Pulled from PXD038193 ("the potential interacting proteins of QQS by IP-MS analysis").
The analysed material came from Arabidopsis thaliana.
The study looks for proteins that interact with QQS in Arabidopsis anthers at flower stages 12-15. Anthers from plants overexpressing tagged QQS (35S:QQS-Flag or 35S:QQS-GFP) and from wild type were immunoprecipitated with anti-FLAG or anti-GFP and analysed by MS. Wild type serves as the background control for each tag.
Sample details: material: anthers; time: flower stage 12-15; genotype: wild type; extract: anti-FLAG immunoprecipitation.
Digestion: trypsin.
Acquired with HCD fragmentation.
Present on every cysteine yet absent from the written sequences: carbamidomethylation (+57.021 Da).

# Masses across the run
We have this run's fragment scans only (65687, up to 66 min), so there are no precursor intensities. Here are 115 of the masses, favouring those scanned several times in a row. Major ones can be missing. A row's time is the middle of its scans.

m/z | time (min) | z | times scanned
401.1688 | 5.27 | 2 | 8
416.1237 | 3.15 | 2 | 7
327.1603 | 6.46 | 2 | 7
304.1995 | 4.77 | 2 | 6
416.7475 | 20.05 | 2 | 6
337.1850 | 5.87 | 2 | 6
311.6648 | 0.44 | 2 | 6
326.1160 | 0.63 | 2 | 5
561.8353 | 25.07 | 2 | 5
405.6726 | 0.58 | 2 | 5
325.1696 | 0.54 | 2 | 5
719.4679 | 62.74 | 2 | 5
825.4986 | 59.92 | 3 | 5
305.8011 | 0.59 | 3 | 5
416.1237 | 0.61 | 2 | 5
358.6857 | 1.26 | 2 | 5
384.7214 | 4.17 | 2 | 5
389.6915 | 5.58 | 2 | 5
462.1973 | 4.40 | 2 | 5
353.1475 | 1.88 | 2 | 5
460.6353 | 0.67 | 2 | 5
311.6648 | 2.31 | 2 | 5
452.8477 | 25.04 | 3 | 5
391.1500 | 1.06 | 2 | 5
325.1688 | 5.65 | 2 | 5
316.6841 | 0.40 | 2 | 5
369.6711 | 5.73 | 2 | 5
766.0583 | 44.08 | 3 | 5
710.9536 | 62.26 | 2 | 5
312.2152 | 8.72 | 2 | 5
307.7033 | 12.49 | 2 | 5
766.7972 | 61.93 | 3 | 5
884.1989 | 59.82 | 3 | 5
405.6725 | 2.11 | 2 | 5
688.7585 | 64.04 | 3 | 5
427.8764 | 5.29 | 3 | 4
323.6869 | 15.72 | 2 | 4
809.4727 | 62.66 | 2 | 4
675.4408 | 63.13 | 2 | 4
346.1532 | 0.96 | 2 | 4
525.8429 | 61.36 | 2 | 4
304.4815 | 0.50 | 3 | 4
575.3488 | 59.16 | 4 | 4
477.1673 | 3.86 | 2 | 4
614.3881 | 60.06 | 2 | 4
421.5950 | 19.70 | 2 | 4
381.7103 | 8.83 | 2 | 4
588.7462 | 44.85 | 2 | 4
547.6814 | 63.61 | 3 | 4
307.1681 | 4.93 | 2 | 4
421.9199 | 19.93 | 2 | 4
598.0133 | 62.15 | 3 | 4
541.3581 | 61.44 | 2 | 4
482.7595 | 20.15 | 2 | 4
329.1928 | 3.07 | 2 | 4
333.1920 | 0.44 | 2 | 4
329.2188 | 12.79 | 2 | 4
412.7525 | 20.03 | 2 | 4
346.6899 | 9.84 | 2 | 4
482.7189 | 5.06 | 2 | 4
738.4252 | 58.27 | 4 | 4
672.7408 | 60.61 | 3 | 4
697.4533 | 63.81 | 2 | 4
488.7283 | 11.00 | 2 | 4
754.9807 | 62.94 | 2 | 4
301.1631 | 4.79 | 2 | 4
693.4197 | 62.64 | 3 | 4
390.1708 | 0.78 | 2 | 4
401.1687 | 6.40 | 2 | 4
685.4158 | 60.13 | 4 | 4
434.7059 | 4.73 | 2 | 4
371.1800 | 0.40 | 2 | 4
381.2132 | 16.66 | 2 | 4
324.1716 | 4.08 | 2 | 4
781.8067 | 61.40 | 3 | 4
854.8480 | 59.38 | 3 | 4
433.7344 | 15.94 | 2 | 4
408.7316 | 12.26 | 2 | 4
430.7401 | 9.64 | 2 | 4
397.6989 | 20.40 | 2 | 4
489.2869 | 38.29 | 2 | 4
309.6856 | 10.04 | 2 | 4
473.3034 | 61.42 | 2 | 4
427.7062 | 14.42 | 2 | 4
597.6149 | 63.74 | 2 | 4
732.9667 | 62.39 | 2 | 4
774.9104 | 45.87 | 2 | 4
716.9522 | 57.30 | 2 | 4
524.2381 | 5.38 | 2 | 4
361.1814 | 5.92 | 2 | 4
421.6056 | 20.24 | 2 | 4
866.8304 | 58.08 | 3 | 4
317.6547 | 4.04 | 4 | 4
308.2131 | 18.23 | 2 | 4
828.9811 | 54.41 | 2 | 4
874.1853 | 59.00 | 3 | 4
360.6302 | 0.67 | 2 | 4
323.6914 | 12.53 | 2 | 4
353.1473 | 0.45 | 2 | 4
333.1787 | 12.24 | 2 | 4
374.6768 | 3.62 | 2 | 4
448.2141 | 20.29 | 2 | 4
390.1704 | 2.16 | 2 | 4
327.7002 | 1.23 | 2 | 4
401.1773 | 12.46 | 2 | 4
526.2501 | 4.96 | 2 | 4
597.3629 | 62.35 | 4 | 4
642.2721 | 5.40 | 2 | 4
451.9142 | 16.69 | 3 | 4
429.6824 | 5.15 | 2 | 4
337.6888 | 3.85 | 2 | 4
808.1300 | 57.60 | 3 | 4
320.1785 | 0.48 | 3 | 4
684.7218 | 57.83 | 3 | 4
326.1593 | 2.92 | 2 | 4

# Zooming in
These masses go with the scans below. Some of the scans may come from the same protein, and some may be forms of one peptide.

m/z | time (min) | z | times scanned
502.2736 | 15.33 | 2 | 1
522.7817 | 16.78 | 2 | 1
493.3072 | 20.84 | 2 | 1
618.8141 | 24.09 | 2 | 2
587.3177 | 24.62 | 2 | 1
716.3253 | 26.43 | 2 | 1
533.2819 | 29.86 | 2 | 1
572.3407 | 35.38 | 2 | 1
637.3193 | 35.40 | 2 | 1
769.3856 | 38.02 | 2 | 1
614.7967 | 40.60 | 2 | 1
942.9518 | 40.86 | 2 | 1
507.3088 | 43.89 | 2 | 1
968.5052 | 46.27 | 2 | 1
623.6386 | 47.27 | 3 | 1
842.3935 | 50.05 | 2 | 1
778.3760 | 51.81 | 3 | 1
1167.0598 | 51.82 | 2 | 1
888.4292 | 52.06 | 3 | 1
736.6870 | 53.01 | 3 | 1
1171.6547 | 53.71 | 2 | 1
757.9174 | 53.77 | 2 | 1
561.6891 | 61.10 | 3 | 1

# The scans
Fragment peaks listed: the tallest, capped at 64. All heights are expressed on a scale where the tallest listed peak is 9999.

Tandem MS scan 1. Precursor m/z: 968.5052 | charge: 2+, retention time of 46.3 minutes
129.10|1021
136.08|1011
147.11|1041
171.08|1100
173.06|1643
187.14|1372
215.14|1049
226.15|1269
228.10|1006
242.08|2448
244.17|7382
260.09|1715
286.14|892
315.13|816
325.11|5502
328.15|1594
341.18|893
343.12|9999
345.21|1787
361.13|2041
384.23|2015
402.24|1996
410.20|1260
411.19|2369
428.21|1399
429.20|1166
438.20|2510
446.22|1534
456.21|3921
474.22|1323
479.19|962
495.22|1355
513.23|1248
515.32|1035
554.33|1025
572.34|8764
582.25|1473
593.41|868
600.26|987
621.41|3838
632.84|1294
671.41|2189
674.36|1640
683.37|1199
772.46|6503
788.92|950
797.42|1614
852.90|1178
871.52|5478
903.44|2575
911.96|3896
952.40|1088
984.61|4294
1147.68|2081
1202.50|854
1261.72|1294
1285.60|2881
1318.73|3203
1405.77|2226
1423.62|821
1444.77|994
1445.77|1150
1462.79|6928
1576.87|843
Peak labels: 147.11 (y1 +K); 244.17 (y2 +P); 345.21 (y3 +T); 402.24 (y4 +G); 515.32 (y5 +L); 572.34 (y6 +G); 671.41 (y7 +V); 772.46 (y8 +T); 871.52 (y9 +V); 984.61 (y10 +I); 1147.68 (y11 +Y); 1261.72 (y12 +N); 1318.73 (y13 +G); 1405.77 (y14 +S); 1462.79 (y15 +G); 173.06 (b2 +DG); 260.09 (b3 +S); 361.13 (b4 +T); 474.22 (b5 +L); 952.40 (b10); 129.10 (y1-H2O); 226.15 (y2-H2O); 384.23 (y4-H2O); 554.33 (y6-H2O); 1444.77 (y15-H2O); 1445.77 (y15-NH3); 242.08 (b3-H2O); 343.12 (b4-H2O); 456.21 (b5-H2O); 513.23 (b6-H2O); 600.26 (b7-H2O); 446.22 (a5); 187.14 (TL-CO internal); 215.14 (TL internal); 136.08 (imm(Y))
First choice: DGSTLGSGNYIVTVGLGTPK
Reliability: secure

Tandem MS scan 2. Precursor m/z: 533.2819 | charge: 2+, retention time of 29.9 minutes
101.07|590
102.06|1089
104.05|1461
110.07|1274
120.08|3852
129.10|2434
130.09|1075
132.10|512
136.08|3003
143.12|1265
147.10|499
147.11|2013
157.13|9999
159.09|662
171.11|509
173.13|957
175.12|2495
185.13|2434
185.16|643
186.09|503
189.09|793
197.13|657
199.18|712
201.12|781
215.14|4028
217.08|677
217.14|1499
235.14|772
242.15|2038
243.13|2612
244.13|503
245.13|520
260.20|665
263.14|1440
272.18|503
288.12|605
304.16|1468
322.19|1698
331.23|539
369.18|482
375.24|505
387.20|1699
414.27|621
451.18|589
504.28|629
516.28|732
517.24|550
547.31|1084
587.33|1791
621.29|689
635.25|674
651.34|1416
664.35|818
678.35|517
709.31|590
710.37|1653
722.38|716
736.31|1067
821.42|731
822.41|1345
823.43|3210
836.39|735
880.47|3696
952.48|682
Peak labels: 175.12 (y1 +R); 375.24 (y3 +SL); 504.28 (y4 +E); 651.34 (y5 +F); 722.38 (y6 +A); 823.43 (y7 +T); 952.48 (y8 +E); 243.13 (b2 +LE); 244.13 (y4-NH3²⁺); 215.14 (a2); 102.06 (imm(E)); 120.08 (imm(F))
First choice: LETAFESLR
Reliability: secure

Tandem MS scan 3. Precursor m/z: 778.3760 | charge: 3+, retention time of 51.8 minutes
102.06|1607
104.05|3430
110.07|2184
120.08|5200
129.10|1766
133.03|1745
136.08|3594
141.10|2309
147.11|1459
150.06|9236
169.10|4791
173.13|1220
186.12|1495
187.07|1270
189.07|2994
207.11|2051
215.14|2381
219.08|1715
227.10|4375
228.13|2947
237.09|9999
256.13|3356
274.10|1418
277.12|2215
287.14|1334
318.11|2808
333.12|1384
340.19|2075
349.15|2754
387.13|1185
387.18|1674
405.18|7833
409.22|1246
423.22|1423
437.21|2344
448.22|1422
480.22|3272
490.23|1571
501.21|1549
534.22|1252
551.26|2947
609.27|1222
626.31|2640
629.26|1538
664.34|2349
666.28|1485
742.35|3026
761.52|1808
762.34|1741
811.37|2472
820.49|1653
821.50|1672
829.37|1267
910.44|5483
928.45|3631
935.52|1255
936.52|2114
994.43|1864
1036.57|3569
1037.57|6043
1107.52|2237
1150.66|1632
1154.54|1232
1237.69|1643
Peak labels: 150.06 (y1 +M); 237.09 (y2 +S); 405.18 (y4 +PA); 534.22 (y5 +E); 501.21 (b4); 629.26 (b5 +Q); 742.35 (b6 +L); 829.37 (b7 +S); 928.45 (b8 +V); 1154.54 (b10 +PE); 219.08 (y2-H2O); 762.34 (y7-H2O); 811.37 (b7-H2O); 910.44 (b8-H2O); 207.11 (a2); 141.10 (PA-CO internal); 169.10 (PA internal); 215.14 (IT internal); 227.10 (PE internal); 256.13 (PAS internal); 277.12 (FE internal); 287.14 (TNA internal); 340.19 (PEI internal); 626.31 (PEITNA internal); 102.06 (imm(E)); 104.05 (imm(M)); 110.07 (imm(H)); 120.08 (imm(F)); 136.08 (imm(Y))
First choice: AYHEQLSVPEITNAVFEPASM
Reliability: secure

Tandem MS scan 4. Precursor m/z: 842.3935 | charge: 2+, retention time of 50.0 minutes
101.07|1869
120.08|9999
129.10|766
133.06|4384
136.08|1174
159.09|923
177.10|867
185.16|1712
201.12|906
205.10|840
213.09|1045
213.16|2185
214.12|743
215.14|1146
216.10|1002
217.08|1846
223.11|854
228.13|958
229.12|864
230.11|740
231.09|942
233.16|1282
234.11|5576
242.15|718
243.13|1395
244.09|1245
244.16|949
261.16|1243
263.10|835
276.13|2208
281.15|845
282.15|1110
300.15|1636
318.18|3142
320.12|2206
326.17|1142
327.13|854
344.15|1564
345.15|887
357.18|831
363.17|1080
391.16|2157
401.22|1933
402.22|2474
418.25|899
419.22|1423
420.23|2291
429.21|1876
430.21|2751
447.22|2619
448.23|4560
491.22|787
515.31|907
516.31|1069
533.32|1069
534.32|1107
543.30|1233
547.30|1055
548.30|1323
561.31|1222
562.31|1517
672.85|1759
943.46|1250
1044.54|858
Peak labels: 133.06 (y1 +N); 234.11 (y2 +T); 263.10 (b2 +FD); 320.12 (b3 +G); 391.16 (b4 +A); 216.10 (y2-H2O); 217.08 (y2-NH3); 344.15 (y3-H2O); 491.22 (y4-H2O); 363.17 (a4); 242.15 (GAI internal); 244.09 (DGA internal); 357.18 (DGAI internal); 101.07 (imm(Q)); 120.08 (imm(F))
First choice: FDGAINVDITEFQTN
Reliability: favoured

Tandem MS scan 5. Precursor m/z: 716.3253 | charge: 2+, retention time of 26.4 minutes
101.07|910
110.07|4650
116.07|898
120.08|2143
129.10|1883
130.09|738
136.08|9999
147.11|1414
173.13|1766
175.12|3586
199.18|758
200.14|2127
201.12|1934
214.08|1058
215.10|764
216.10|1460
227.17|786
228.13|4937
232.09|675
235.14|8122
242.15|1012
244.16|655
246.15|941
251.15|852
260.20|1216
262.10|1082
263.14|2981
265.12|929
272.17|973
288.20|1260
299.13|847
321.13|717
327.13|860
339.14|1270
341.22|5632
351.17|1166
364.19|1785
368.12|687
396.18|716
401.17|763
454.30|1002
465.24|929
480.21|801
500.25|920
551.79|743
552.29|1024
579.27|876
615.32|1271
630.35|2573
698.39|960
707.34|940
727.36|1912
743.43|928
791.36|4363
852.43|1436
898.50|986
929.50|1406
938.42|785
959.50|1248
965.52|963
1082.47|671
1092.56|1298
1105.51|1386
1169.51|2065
Peak labels: 147.11 (y1 +K); 351.17 (y3 +M(+15.99)G); 480.21 (y4 +E); 579.27 (y5 +V); 791.36 (y7 +PD); 396.18 (y7²⁺); 938.42 (y8 +F); 1082.47 (y10 +GS); 1169.51 (y11 +S); 263.14 (b2 +VY); 129.10 (y1-H2O); 130.09 (y1-NH3); 339.14 (y6-NH3²⁺); 727.36 (y7-CH4SO); 1105.51 (y11-CH4SO); 235.14 (a2); 214.08 (SGS-H2O internal); 232.09 (SGS internal); 120.08 (imm(F)); 136.08 (imm(Y))
First choice: VYSGSFPDVEM(+15.99)GK
Reliability: secure

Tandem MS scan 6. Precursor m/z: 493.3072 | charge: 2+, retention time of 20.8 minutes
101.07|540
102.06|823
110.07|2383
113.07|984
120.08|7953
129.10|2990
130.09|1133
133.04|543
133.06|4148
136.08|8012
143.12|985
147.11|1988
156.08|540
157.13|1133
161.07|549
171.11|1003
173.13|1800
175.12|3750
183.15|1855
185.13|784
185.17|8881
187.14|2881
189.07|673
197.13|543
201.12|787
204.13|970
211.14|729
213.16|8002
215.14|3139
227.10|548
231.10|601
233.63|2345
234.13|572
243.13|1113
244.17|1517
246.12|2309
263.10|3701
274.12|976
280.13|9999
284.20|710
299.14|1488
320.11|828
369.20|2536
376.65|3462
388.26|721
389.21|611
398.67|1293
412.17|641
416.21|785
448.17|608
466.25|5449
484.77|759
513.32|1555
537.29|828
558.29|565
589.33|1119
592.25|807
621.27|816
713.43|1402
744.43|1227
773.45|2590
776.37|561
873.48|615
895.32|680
Peak labels: 147.11 (y1 +K); 389.21 (y4 +GGQ); 589.33 (y6 +TV); 773.45 (y8 +AI); 213.16 (b2 +IV); 284.20 (b3 +A); 129.10 (y1-H2O); 130.09 (y1-NH3); 185.17 (a2); 101.07 (imm(Q))
First choice: IVAITVGGQK
Reliability: secure

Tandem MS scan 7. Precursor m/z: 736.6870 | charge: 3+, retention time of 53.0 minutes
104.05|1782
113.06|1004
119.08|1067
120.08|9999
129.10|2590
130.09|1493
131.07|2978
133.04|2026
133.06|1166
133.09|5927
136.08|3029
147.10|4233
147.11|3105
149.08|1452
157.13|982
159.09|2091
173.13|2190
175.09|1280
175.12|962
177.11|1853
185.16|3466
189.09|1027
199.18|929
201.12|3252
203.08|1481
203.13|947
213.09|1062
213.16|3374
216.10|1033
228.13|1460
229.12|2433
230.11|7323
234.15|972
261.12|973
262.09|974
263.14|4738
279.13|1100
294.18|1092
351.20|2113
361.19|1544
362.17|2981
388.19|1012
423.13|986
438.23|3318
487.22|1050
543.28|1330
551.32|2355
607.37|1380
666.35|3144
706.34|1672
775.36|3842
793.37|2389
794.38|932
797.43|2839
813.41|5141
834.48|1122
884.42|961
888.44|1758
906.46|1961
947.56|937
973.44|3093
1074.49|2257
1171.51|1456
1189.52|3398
Peak labels: 147.11 (y1 +K); 294.18 (y2 +F); 351.20 (y3 +G); 438.23 (y4 +S); 551.32 (y5 +L); 666.35 (y6 +D); 813.41 (y7 +F); 973.44 (y8 +C); 487.22 (y8²⁺); 1074.49 (y9 +T); 1189.52 (y10 +D); 261.12 (b2 +YP); 362.17 (b3 +T); 706.34 (b7); 793.37 (b8 +S); 906.46 (b9 +I); 129.10 (y1-H2O); 130.09 (y1-NH3); 1171.51 (y10-H2O); 775.36 (b8-H2O); 888.44 (b9-H2O); 173.13 (SI-CO internal); 189.09 (TS internal); 201.12 (SI internal); 229.12 (LD internal); 262.09 (TC internal); 423.13 (CFD internal); 543.28 (PTTSGV internal); 120.08 (imm(F)); 133.04 (imm(C(cam))); 136.08 (imm(Y))
First choice: YPTTSGVSILDTCFDLSGFK
Reliability: secure

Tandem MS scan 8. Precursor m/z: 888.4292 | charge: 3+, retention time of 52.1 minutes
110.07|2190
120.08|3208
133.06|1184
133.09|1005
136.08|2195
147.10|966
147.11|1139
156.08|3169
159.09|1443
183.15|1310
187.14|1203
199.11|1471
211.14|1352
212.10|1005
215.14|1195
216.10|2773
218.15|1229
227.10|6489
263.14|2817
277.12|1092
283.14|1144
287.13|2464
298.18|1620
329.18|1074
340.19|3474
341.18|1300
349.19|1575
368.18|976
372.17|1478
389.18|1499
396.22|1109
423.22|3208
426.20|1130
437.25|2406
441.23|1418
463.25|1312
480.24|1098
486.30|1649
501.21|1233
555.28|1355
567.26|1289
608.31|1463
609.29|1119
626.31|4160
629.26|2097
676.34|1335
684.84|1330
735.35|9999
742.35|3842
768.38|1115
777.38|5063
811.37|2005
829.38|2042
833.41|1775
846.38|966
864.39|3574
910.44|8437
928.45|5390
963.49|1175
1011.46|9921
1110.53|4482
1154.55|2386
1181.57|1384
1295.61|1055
Relative to scan 3, this peptide measures about 330.16 Da heavier. Recurring here: scan 3's b4, b5, b6, b7, b8 and b10. Shifted by that mass: that scan's y2 to 567.26 (y5 here), y4 to 735.35 (y7 here), y5 to 864.39 (y8 here).
Peak labels: 147.11 (y1 +K); 218.15 (y2 +A); 349.19 (y3 +M); 567.26 (y5 +SM); 735.35 (y7 +PA); 368.18 (y7²⁺); 864.39 (y8 +E); 1011.46 (y9 +F); 1110.53 (y10 +V); 1181.57 (y11 +A); 1295.61 (y12 +N); 372.17 (b3 +AYH); 501.21 (b4 +E); 629.26 (b5 +Q); 742.35 (b6 +L); 829.38 (b7 +S); 928.45 (b8 +V); 1154.55 (b10 +PE); 684.84 (b12²⁺ +IT); 777.38 (b14²⁺ +NA); 846.38 (y8-H2O); 811.37 (b7-H2O); 910.44 (b8-H2O); 768.38 (b14-H2O²⁺); 187.14 (IT-CO internal); 199.11 (PE-CO internal); 215.14 (IT internal); 216.10 (TN internal); 227.10 (PE internal); 277.12 (FE internal); 287.13 (TNA internal); 329.18 (QLS internal); 340.19 (PEI internal); 441.23 (PEIT internal); 555.28 (PEITN internal); 626.31 (PEITNA internal); 110.07 (imm(H)); 120.08 (imm(F)); 136.08 (imm(Y))
First choice: AYHEQLSVPEITNAVFEPASMMAK
Reliability: secure

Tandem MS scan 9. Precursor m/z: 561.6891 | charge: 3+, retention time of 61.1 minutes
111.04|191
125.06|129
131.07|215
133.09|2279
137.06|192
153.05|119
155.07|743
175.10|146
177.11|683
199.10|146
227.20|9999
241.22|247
Peak labels: nothing assigned
First choice: no reliable match

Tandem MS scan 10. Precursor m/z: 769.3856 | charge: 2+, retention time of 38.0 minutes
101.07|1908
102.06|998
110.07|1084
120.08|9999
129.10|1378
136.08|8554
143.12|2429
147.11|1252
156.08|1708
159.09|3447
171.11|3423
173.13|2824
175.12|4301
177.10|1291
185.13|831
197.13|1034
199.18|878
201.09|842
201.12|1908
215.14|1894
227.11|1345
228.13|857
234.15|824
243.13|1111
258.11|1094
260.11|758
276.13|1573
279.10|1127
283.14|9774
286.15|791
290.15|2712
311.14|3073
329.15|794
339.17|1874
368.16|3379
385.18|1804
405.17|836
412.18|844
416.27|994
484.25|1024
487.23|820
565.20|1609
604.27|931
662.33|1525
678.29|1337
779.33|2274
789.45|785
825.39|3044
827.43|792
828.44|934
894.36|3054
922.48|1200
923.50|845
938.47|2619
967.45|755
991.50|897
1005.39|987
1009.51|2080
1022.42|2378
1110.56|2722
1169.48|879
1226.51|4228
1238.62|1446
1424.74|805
Peak labels: 175.12 (y1 +R); 662.33 (y5); 825.39 (y6 +Y); 938.47 (y7 +L); 1009.51 (y8 +A); 1110.56 (y9 +T); 1238.62 (y11 +GA); 171.11 (b2 +VA); 991.50 (y8-H2O); 339.17 (b4-H2O); 143.12 (a2); 258.11 (AEG internal); 329.15 (AEGA internal); 101.07 (imm(Q)); 102.06 (imm(E)); 136.08 (imm(Y))
First choice: VAEGATALYMDQLR
Reliability: secure
Further peaks fit a co-eluting peptide: FYGFQDTLCDDR (2+), giving 290.15 (y2); 311.14 (b2); 368.16 (b3); 405.17 (y3); 565.20 (y4); 678.29 (y5); 779.33 (y6); 894.36 (y7); 1022.42 (y8); 1169.48 (y9); 1226.51 (y10)

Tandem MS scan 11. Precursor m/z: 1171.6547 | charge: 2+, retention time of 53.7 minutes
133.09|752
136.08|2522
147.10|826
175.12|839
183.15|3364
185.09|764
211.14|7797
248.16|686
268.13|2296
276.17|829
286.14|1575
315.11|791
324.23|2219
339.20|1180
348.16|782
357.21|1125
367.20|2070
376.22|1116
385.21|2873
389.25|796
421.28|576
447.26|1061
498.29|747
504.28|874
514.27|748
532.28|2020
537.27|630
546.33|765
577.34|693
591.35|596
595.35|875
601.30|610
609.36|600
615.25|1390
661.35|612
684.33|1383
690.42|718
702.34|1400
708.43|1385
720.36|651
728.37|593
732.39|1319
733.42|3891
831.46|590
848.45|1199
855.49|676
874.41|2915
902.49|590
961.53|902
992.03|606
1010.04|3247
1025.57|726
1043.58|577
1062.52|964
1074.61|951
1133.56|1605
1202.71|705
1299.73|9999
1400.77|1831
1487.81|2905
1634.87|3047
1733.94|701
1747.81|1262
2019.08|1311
Peak labels: 175.12 (y1 +R); 276.17 (y2 +T); 389.25 (y3 +I); 733.42 (y7); 848.45 (y8 +D); 961.53 (y9 +I); 1074.61 (y10 +L); 1299.73 (y13 +PGA); 1400.77 (y14 +T); 1487.81 (y15 +S); 1634.87 (y16 +F); 1733.94 (y17 +V); 2019.08 (y20 +PST); 1010.04 (y20²⁺); 211.14 (b2 +LP); 324.23 (b3 +I); 421.28 (b4 +P); 609.36 (b6 +ST); 708.43 (b7 +V); 855.49 (b8 +F); 1043.58 (b10 +ST); 591.35 (b6-H2O); 690.42 (b7-H2O); 1025.57 (b10-H2O); 183.15 (a2); 185.09 (PS internal); 268.13 (PST-H2O internal); 286.14 (PST internal); 339.20 (PGAL internal); 385.21 (PSTV internal); 532.28 (PSTVF internal); 595.35 (PIPSTV internal)
First choice: LPIPSTVFSTPGALIDSGTVITR
Reliability: secure
Further peaks fit a co-eluting peptide: YTTPLQGLAGTVSTTYLPGCSNVACAVADVAGATK (3+), giving 248.16 (y2); 376.22 (y4); 447.26 (y5); 546.33 (y6); 661.35 (y7); 732.39 (y8); 831.46 (y9); 902.49 (y10); 1062.52 (y11); 1133.56 (y12); 1747.81 (y18)

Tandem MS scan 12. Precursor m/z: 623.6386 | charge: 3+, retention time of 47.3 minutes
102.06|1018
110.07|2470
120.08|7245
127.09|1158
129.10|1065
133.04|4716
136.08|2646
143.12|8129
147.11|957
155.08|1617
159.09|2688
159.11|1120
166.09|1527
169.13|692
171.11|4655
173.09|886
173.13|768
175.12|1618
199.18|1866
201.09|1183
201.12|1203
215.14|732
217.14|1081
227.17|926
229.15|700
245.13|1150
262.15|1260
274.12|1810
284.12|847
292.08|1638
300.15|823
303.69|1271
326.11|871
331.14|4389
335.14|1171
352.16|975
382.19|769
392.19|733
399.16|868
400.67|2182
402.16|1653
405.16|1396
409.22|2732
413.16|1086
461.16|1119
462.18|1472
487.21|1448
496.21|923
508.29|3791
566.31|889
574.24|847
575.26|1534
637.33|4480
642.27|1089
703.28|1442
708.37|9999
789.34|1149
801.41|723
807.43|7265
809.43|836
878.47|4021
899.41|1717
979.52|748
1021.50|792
Peak labels: 175.12 (y1 +R); 262.15 (y2 +S); 409.22 (y3 +F); 508.29 (y4 +V); 637.33 (y5 +E); 708.37 (y6 +A); 807.43 (y7 +V); 878.47 (y8 +A); 979.52 (y9 +T); 171.11 (b2 +AV); 331.14 (b3 +C); 462.18 (b4 +M); 575.26 (b5 +I); 392.19 (y3-NH3); 143.12 (a2); 155.08 (TA-H2O internal); 173.09 (TA internal); 173.13 (IS-CO internal); 201.09 (AE internal); 201.12 (IS internal); 217.14 (MI-CO internal); 245.13 (MI internal); 292.08 (CM internal); 300.15 (VAE internal); 405.16 (CMI internal); 102.06 (imm(E)); 120.08 (imm(F)); 133.04 (imm(C(cam)))
First choice: AVCMISNNTAVAEVFSR
Reliability: secure

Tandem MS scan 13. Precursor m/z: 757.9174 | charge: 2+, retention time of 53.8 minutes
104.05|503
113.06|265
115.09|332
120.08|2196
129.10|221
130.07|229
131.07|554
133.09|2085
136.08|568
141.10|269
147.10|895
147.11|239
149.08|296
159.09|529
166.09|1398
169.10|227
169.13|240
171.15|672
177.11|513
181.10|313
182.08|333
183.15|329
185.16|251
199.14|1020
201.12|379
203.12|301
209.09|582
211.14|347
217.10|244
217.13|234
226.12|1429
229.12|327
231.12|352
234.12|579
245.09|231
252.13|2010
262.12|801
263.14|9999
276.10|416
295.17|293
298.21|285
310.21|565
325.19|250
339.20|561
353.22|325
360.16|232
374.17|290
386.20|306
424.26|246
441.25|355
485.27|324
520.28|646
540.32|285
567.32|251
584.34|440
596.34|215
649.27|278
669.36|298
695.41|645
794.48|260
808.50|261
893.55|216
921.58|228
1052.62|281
Peak labels: 166.09 (y1 +F); 263.14 (y2 +P); 199.14 (b2 +VV); 298.21 (b3 +V); 584.34 (b6 +TAN); 794.48 (b8 +PI); 893.55 (b9 +V); 374.17 (y3-H2O); 567.32 (b6-NH3); 171.15 (a2); 183.15 (PI-CO internal); 201.12 (VT internal); 203.12 (VM-CO internal); 211.14 (PI internal); 229.12 (VE internal); 231.12 (VM internal); 310.21 (PIV internal); 325.19 (NPI internal); 360.16 (MVE internal); 386.20 (VTAN internal); 424.26 (NPIV internal); 441.25 (PIVM internal); 540.32 (PIVMV internal); 669.36 (PIVMVE internal); 104.05 (imm(M)); 120.08 (imm(F))
First choice: VVVTANPIVMVEPF
Reliability: secure

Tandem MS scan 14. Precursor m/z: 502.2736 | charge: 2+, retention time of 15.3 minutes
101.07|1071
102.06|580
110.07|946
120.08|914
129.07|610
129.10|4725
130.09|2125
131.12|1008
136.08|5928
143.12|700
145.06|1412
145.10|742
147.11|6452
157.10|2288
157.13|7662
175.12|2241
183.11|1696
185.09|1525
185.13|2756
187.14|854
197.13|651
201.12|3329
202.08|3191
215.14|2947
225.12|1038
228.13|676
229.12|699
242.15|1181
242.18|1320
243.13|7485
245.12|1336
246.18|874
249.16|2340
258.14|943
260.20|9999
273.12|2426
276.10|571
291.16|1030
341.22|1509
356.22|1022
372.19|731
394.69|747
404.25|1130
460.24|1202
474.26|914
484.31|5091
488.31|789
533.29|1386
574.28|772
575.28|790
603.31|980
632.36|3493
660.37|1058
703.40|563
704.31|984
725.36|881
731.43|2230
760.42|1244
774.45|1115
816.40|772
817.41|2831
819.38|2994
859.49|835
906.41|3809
Peak labels: 147.11 (y1 +K); 291.16 (y3 +GS); 404.25 (y4 +L); 533.29 (y5 +E); 632.36 (y6 +V); 731.43 (y7 +V); 859.49 (y9 +GA); 145.06 (b2 +SG); 202.08 (b3 +G); 273.12 (b4 +A); 372.19 (b5 +V); 129.10 (y1-H2O); 130.09 (y1-NH3); 258.14 (y5-H2O²⁺); 245.12 (a4); 228.13 (GAV internal); 102.06 (imm(E))
First choice: SGGAVVELGSK
Reliability: secure

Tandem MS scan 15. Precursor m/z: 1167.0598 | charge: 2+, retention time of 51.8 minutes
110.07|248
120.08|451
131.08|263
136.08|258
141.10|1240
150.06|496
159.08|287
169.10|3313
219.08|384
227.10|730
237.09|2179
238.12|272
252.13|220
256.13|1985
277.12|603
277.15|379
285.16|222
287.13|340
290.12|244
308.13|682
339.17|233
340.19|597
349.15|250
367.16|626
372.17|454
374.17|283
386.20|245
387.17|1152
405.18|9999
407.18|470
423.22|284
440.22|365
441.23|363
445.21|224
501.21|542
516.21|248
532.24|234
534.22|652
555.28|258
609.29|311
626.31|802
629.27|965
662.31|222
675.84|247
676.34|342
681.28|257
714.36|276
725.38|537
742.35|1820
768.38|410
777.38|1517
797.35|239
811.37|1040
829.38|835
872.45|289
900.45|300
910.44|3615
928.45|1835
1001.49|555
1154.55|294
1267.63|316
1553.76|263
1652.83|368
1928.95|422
The same neutral mass as scan 3, in a different charge state and at about the same time. Shared peaks include scan 3's b6, b7, b8, b10, y1, y2, y4 and y5.
Peak labels: 150.06 (y1 +M); 237.09 (y2 +S); 308.13 (y3 +A); 405.18 (y4 +P); 534.22 (y5 +E); 681.28 (y6 +F); 372.17 (b3 +AYH); 501.21 (b4 +E); 629.27 (b5 +Q); 742.35 (b6 +L); 829.38 (b7 +S); 928.45 (b8 +V); 1154.55 (b10 +PE); 1267.63 (b11 +I); 1553.76 (b14 +TNA); 777.38 (b14²⁺); 1652.83 (b15 +V); 900.45 (b16²⁺ +F); 1928.95 (b17 +E); 219.08 (y2-H2O); 290.12 (y3-H2O); 387.17 (y4-H2O); 516.21 (y5-H2O); 811.37 (b7-H2O); 910.44 (b8-H2O); 675.84 (b12-H2O²⁺); 768.38 (b14-H2O²⁺); 714.36 (a6); 131.08 (AS-CO internal); 141.10 (PA-CO internal); 159.08 (AS internal); 169.10 (PA internal); 227.10 (PE internal); 238.12 (PAS-H2O internal); 256.13 (PAS internal); 277.12 (FE internal); 285.16 (NAV internal); 287.13 (TNA internal); 340.19 (PEI internal); 374.17 (FEP internal); 386.20 (TNAV internal); 441.23 (PEIT internal); 445.21 (FEPA internal); 555.28 (PEITN internal); 626.31 (PEITNA internal); 110.07 (imm(H)); 120.08 (imm(F)); 136.08 (imm(Y)); 676.34 (b12-H2O²⁺ M+1)
First choice: AYHEQLSVPEITNAVFEPASM
Reliability: secure

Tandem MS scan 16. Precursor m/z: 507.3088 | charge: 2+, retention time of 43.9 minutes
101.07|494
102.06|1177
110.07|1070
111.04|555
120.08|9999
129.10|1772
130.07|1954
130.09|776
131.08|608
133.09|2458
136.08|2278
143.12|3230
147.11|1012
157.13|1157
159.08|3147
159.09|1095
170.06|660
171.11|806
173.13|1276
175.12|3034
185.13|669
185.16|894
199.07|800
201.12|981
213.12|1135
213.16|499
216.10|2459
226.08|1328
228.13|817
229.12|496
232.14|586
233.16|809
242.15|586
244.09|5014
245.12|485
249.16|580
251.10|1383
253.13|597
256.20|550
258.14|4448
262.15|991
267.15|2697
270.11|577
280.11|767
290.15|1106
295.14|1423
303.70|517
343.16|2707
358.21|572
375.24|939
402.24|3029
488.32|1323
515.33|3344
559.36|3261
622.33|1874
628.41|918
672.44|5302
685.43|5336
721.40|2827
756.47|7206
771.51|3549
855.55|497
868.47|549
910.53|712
Peak labels: 175.12 (y1 +R); 232.14 (y2 +G); 402.24 (y4 +GL); 515.33 (y5 +L); 628.41 (y6 +L); 685.43 (y7 +G); 756.47 (y8 +A); 159.08 (b2 +TG); 258.14 (b3 +V); 131.08 (a2); 228.13 (GVA internal); 242.15 (AGL internal)
First choice: TGVAGLLGLGR
Reliability: secure

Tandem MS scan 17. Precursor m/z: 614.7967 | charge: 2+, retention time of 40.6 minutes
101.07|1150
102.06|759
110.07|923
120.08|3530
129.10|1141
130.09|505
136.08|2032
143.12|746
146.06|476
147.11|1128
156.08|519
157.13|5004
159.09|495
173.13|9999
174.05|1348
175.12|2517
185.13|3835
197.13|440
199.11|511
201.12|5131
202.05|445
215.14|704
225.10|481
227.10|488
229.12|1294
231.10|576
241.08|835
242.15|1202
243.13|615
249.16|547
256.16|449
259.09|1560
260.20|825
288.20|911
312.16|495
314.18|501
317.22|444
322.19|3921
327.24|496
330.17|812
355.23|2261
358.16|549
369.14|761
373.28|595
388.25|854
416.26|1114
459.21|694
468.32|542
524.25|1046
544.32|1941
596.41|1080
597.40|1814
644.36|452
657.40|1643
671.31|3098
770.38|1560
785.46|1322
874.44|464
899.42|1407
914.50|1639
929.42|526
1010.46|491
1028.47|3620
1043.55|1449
Peak labels: 175.12 (y1 +R); 322.19 (y2 +F); 524.25 (y4 +SD); 671.31 (y5 +F); 770.38 (y6 +V); 899.42 (y7 +E); 1028.47 (y8 +E); 201.12 (b2 +TV); 330.17 (b3 +E); 459.21 (b4 +E); 1010.46 (y8-H2O); 312.16 (b3-H2O); 173.13 (a2); 229.12 (VE internal); 231.10 (EE-CO internal); 241.08 (EE-H2O internal); 259.09 (EE internal); 358.16 (VEE internal); 102.06 (imm(E)); 120.08 (imm(F))
First choice: TVEEVFSDFR
Reliability: secure

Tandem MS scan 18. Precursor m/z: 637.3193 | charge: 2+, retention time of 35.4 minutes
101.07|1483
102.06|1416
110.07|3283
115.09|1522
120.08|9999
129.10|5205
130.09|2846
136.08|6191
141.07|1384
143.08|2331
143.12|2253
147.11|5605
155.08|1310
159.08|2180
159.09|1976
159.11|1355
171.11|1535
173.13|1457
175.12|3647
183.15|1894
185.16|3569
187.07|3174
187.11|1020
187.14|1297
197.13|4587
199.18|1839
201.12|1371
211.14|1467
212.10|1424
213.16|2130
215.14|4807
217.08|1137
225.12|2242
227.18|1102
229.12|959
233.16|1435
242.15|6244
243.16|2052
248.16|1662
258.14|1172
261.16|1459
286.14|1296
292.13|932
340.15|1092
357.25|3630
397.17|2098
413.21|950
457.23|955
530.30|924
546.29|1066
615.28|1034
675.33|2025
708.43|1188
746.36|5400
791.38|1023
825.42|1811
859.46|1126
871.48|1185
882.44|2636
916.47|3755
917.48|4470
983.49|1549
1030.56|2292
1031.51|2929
Peak labels: 175.12 (y1 +R); 546.29 (y4 +EIE); 675.33 (y5 +E); 746.36 (y6 +A); 859.46 (y7 +L); 916.47 (y8 +G); 1031.51 (y9 +D); 225.12 (b2-H2O); 340.15 (b3-H2O); 397.17 (b4-H2O); 102.06 (a1); 215.14 (a2); 242.15 (GLA internal); 286.14 (LDG internal)
First choice: ELDGLAEEIER
Reliability: secure

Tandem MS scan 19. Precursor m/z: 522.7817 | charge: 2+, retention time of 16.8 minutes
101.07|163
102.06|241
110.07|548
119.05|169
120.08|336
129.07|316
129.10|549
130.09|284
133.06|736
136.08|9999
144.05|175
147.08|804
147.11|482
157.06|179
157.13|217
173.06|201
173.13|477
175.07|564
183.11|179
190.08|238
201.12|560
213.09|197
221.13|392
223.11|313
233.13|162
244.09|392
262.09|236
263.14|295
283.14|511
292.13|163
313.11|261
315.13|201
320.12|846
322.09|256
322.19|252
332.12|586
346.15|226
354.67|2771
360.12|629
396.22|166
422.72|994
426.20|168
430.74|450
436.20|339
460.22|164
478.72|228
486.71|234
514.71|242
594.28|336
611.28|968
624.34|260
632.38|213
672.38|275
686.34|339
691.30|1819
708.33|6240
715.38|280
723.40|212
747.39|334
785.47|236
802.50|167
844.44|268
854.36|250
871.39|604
Peak labels: 147.11 (y1 +K); 747.39 (y7); 844.44 (y8 +P); 422.72 (y8²⁺); 201.12 (b2 +LS); 129.10 (y1-H2O); 130.09 (y1-NH3); 183.11 (b2-H2O); 173.13 (a2); 102.06 (imm(E))
First choice: LSPDETLAAK
Reliability: probable

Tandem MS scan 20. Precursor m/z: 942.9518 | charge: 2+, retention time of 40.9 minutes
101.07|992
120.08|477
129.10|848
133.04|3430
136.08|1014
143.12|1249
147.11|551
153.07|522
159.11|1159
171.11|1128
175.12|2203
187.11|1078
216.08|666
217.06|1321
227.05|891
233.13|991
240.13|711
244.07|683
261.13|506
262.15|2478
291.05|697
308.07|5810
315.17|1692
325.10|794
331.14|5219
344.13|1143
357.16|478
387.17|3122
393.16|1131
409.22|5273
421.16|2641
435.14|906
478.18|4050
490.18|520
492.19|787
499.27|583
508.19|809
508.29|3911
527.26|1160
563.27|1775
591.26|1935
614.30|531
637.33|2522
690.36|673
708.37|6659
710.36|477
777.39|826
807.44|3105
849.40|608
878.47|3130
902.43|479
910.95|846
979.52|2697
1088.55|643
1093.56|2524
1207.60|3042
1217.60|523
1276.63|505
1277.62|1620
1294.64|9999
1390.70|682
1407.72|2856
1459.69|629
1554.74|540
Against scan 12, this peptide measures about 16.00 Da heavier. Recurring here: scan 12's y2, y3, y4, y5, y6, y7, y8 and y9. Moved by the same mass: scan 12's b4 to 478.18, b5 to 591.26.
Peak labels: 175.12 (y1 +R); 262.15 (y2 +S); 409.22 (y3 +F); 508.29 (y4 +V); 637.33 (y5 +E); 708.37 (y6 +A); 807.44 (y7 +V); 878.47 (y8 +A); 979.52 (y9 +T); 1093.56 (y10 +N); 1207.60 (y11 +N); 1294.64 (y12 +S); 1407.72 (y13 +I); 171.11 (b2 +AV); 331.14 (b3 +C); 478.18 (b4 +M(+15.99)); 591.26 (b5 +I); 690.36 (y6-H2O); 1276.63 (y12-H2O); 1277.62 (y12-NH3); 1390.70 (y13-NH3); 527.26 (b5-CH4SO); 143.12 (a2); 563.27 (a5); 910.95 (p-CH4SO²⁺); 233.13 (M(+15.99)I-CO internal); 261.13 (M(+15.99)I internal); 308.07 (CM(+15.99) internal); 315.17 (ISN internal); 421.16 (CM(+15.99)I internal); 508.19 (CM(+15.99)IS internal); 120.08 (imm(F)); 133.04 (imm(C(cam)))
First choice: AVCM(+15.99)ISNNTAVAEVFSR
Reliability: secure

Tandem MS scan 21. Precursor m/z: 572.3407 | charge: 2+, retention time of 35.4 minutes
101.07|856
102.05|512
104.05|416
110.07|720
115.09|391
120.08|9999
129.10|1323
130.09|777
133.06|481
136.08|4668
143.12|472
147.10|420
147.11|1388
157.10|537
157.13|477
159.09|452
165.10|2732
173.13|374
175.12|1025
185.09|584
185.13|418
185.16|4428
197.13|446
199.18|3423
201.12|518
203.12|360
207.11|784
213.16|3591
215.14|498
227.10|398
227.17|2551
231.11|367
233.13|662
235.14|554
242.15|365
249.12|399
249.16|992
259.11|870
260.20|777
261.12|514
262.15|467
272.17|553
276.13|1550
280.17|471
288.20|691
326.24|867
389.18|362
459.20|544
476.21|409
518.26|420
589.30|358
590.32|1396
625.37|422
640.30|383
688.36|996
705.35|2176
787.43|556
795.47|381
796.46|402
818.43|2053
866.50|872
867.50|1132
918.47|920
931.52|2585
Peak labels: 175.12 (y1 +R); 262.15 (y2 +S); 590.32 (y5 +SIQ); 705.35 (y6 +D); 818.43 (y7 +L); 931.52 (y8 +I); 213.16 (b2 +VI); 326.24 (b3 +I); 185.16 (a2); 101.07 (imm(Q))
First choice: VIILDSIQSR
Reliability: secure

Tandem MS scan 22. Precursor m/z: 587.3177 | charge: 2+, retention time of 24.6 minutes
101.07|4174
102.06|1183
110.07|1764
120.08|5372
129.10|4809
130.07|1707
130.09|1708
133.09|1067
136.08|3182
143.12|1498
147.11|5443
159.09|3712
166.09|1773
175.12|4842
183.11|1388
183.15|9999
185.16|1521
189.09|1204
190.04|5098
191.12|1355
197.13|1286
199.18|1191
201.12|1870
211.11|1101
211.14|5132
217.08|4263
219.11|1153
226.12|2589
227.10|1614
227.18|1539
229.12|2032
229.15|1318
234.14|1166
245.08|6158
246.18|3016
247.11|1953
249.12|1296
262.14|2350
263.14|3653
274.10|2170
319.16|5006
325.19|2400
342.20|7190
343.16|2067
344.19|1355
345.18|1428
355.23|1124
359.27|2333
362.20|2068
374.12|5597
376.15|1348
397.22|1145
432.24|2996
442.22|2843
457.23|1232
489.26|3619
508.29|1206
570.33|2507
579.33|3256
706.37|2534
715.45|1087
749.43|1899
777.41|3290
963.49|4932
Peak labels: 147.11 (y1 +K); 246.18 (y2 +V); 706.37 (y7); 777.41 (y8 +A); 963.49 (y9 +W); 211.14 (b2 +PL); 397.22 (b3 +W); 129.10 (y1-H2O); 130.09 (y1-NH3); 229.15 (y2-NH3); 345.18 (y7-NH3²⁺); 183.15 (a2); 159.09 (imm(W))
First choice: PLWASASNTVK
Reliability: secure

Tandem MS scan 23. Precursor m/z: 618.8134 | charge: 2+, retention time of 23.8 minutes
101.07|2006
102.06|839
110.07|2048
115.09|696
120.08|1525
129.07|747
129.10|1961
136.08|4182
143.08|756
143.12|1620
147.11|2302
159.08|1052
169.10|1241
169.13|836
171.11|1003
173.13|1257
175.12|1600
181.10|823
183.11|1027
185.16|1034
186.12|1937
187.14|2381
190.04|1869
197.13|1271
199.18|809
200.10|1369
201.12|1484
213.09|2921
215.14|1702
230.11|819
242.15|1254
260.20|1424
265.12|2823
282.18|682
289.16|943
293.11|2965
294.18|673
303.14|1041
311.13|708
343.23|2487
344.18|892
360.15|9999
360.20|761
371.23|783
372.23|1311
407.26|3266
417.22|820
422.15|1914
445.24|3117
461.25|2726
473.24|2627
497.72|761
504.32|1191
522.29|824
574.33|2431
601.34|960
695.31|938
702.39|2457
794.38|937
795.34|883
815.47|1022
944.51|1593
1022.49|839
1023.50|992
Peak labels: 175.12 (y1 +R); 289.16 (y3 +GG); 360.20 (y4 +A); 417.22 (y5 +G); 695.31 (y7 +YD); 794.38 (y8 +V); 1022.49 (y10 +EV); 215.14 (b2 +TL); 344.18 (b3 +E); 197.13 (b2-H2O); 187.14 (a2); 102.06 (imm(E)); 136.08 (imm(Y))
First choice: TLEVVYDGAGGR
Reliability: probable

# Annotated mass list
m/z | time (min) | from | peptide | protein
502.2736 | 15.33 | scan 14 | SGGAVVELGSK | At5g10770
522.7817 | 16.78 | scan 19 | LSPDETLAAK | AT3g25550/MWL2_17 (Q9LSU9)
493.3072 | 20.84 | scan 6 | IVAITVGGQK | At5g10770
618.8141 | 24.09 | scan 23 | TLEVVYDGAGGR | At5g10770
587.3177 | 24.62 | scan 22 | PLWASASNTVK | Trafficking protein particle complex subunit 11 domain-containing protein (Q9FKY7)
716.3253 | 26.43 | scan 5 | VYSGSFPDVEM(+15.99)GK | OTU5
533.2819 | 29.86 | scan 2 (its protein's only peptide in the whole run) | LETAFESLR | At1g77122 (Q56XE2) (rests on one peptide)
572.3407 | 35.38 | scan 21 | VIILDSIQSR | AT3g25550/MWL2_17 (Q9LSU9)
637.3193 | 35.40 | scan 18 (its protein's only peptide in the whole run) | ELDGLAEEIER | RING-type E3 ubiquitin transferase (A0A7G2DYQ5) (rests on one peptide)
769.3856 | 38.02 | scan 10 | VAEGATALYMDQLR | COG7
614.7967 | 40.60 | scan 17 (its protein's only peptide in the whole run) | TVEEVFSDFR | AL6 (or a close relative) (rests on one peptide)
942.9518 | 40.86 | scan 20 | AVCM(+15.99)ISNNTAVAEVFSR | TUBA5 (or a close relative)
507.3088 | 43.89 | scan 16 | TGVAGLLGLGR | At5g10770
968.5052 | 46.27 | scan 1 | DGSTLGSGNYIVTVGLGTPK | At5g10770
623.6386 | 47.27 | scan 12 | AVCMISNNTAVAEVFSR | TUBA5 (or a close relative)
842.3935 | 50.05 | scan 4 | FDGAINVDITEFQTN (uncertain) | TUBA5 (or a close relative), if the peptide is right
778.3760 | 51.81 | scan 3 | AYHEQLSVPEITNAVFEPASM | TUBA5
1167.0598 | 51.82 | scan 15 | AYHEQLSVPEITNAVFEPASM | TUBA5
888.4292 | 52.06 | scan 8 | AYHEQLSVPEITNAVFEPASMMAK | TUBA5
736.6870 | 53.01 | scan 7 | YPTTSGVSILDTCFDLSGFK | At5g10770
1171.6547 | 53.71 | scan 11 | LPIPSTVFSTPGALIDSGTVITR | At5g10770
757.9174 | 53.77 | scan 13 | VVVTANPIVMVEPF | GPAT4
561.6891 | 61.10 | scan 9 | unlabelled | -

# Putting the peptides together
- Scans 1, 6, 7, 11, 14, 16 and 23: 7 peptides of Aspartyl protease family protein At5g10770 (At5g10770, Q8S9J6). These scans cover residues 123-142, 256-266, 327-359, 379-398, 410-420 and 454-465 of its 474 residues.
- Scans 3, 8, 12, 15 and 20: 3 peptides of Tubulin alpha-5 chain (TUBA5, B9DHQ0). These scans cover residues 281-304 and 374-390 of its 450 residues. 1 of the peptides could also come from a close relative. Scan 4 may belong here too.
- Scans 19 and 21: 2 peptides of AT3g25550/MWL2_17 (At3g25545, Q9LSU9). These scans cover residues 140-149 and 155-164 of its 267 residues.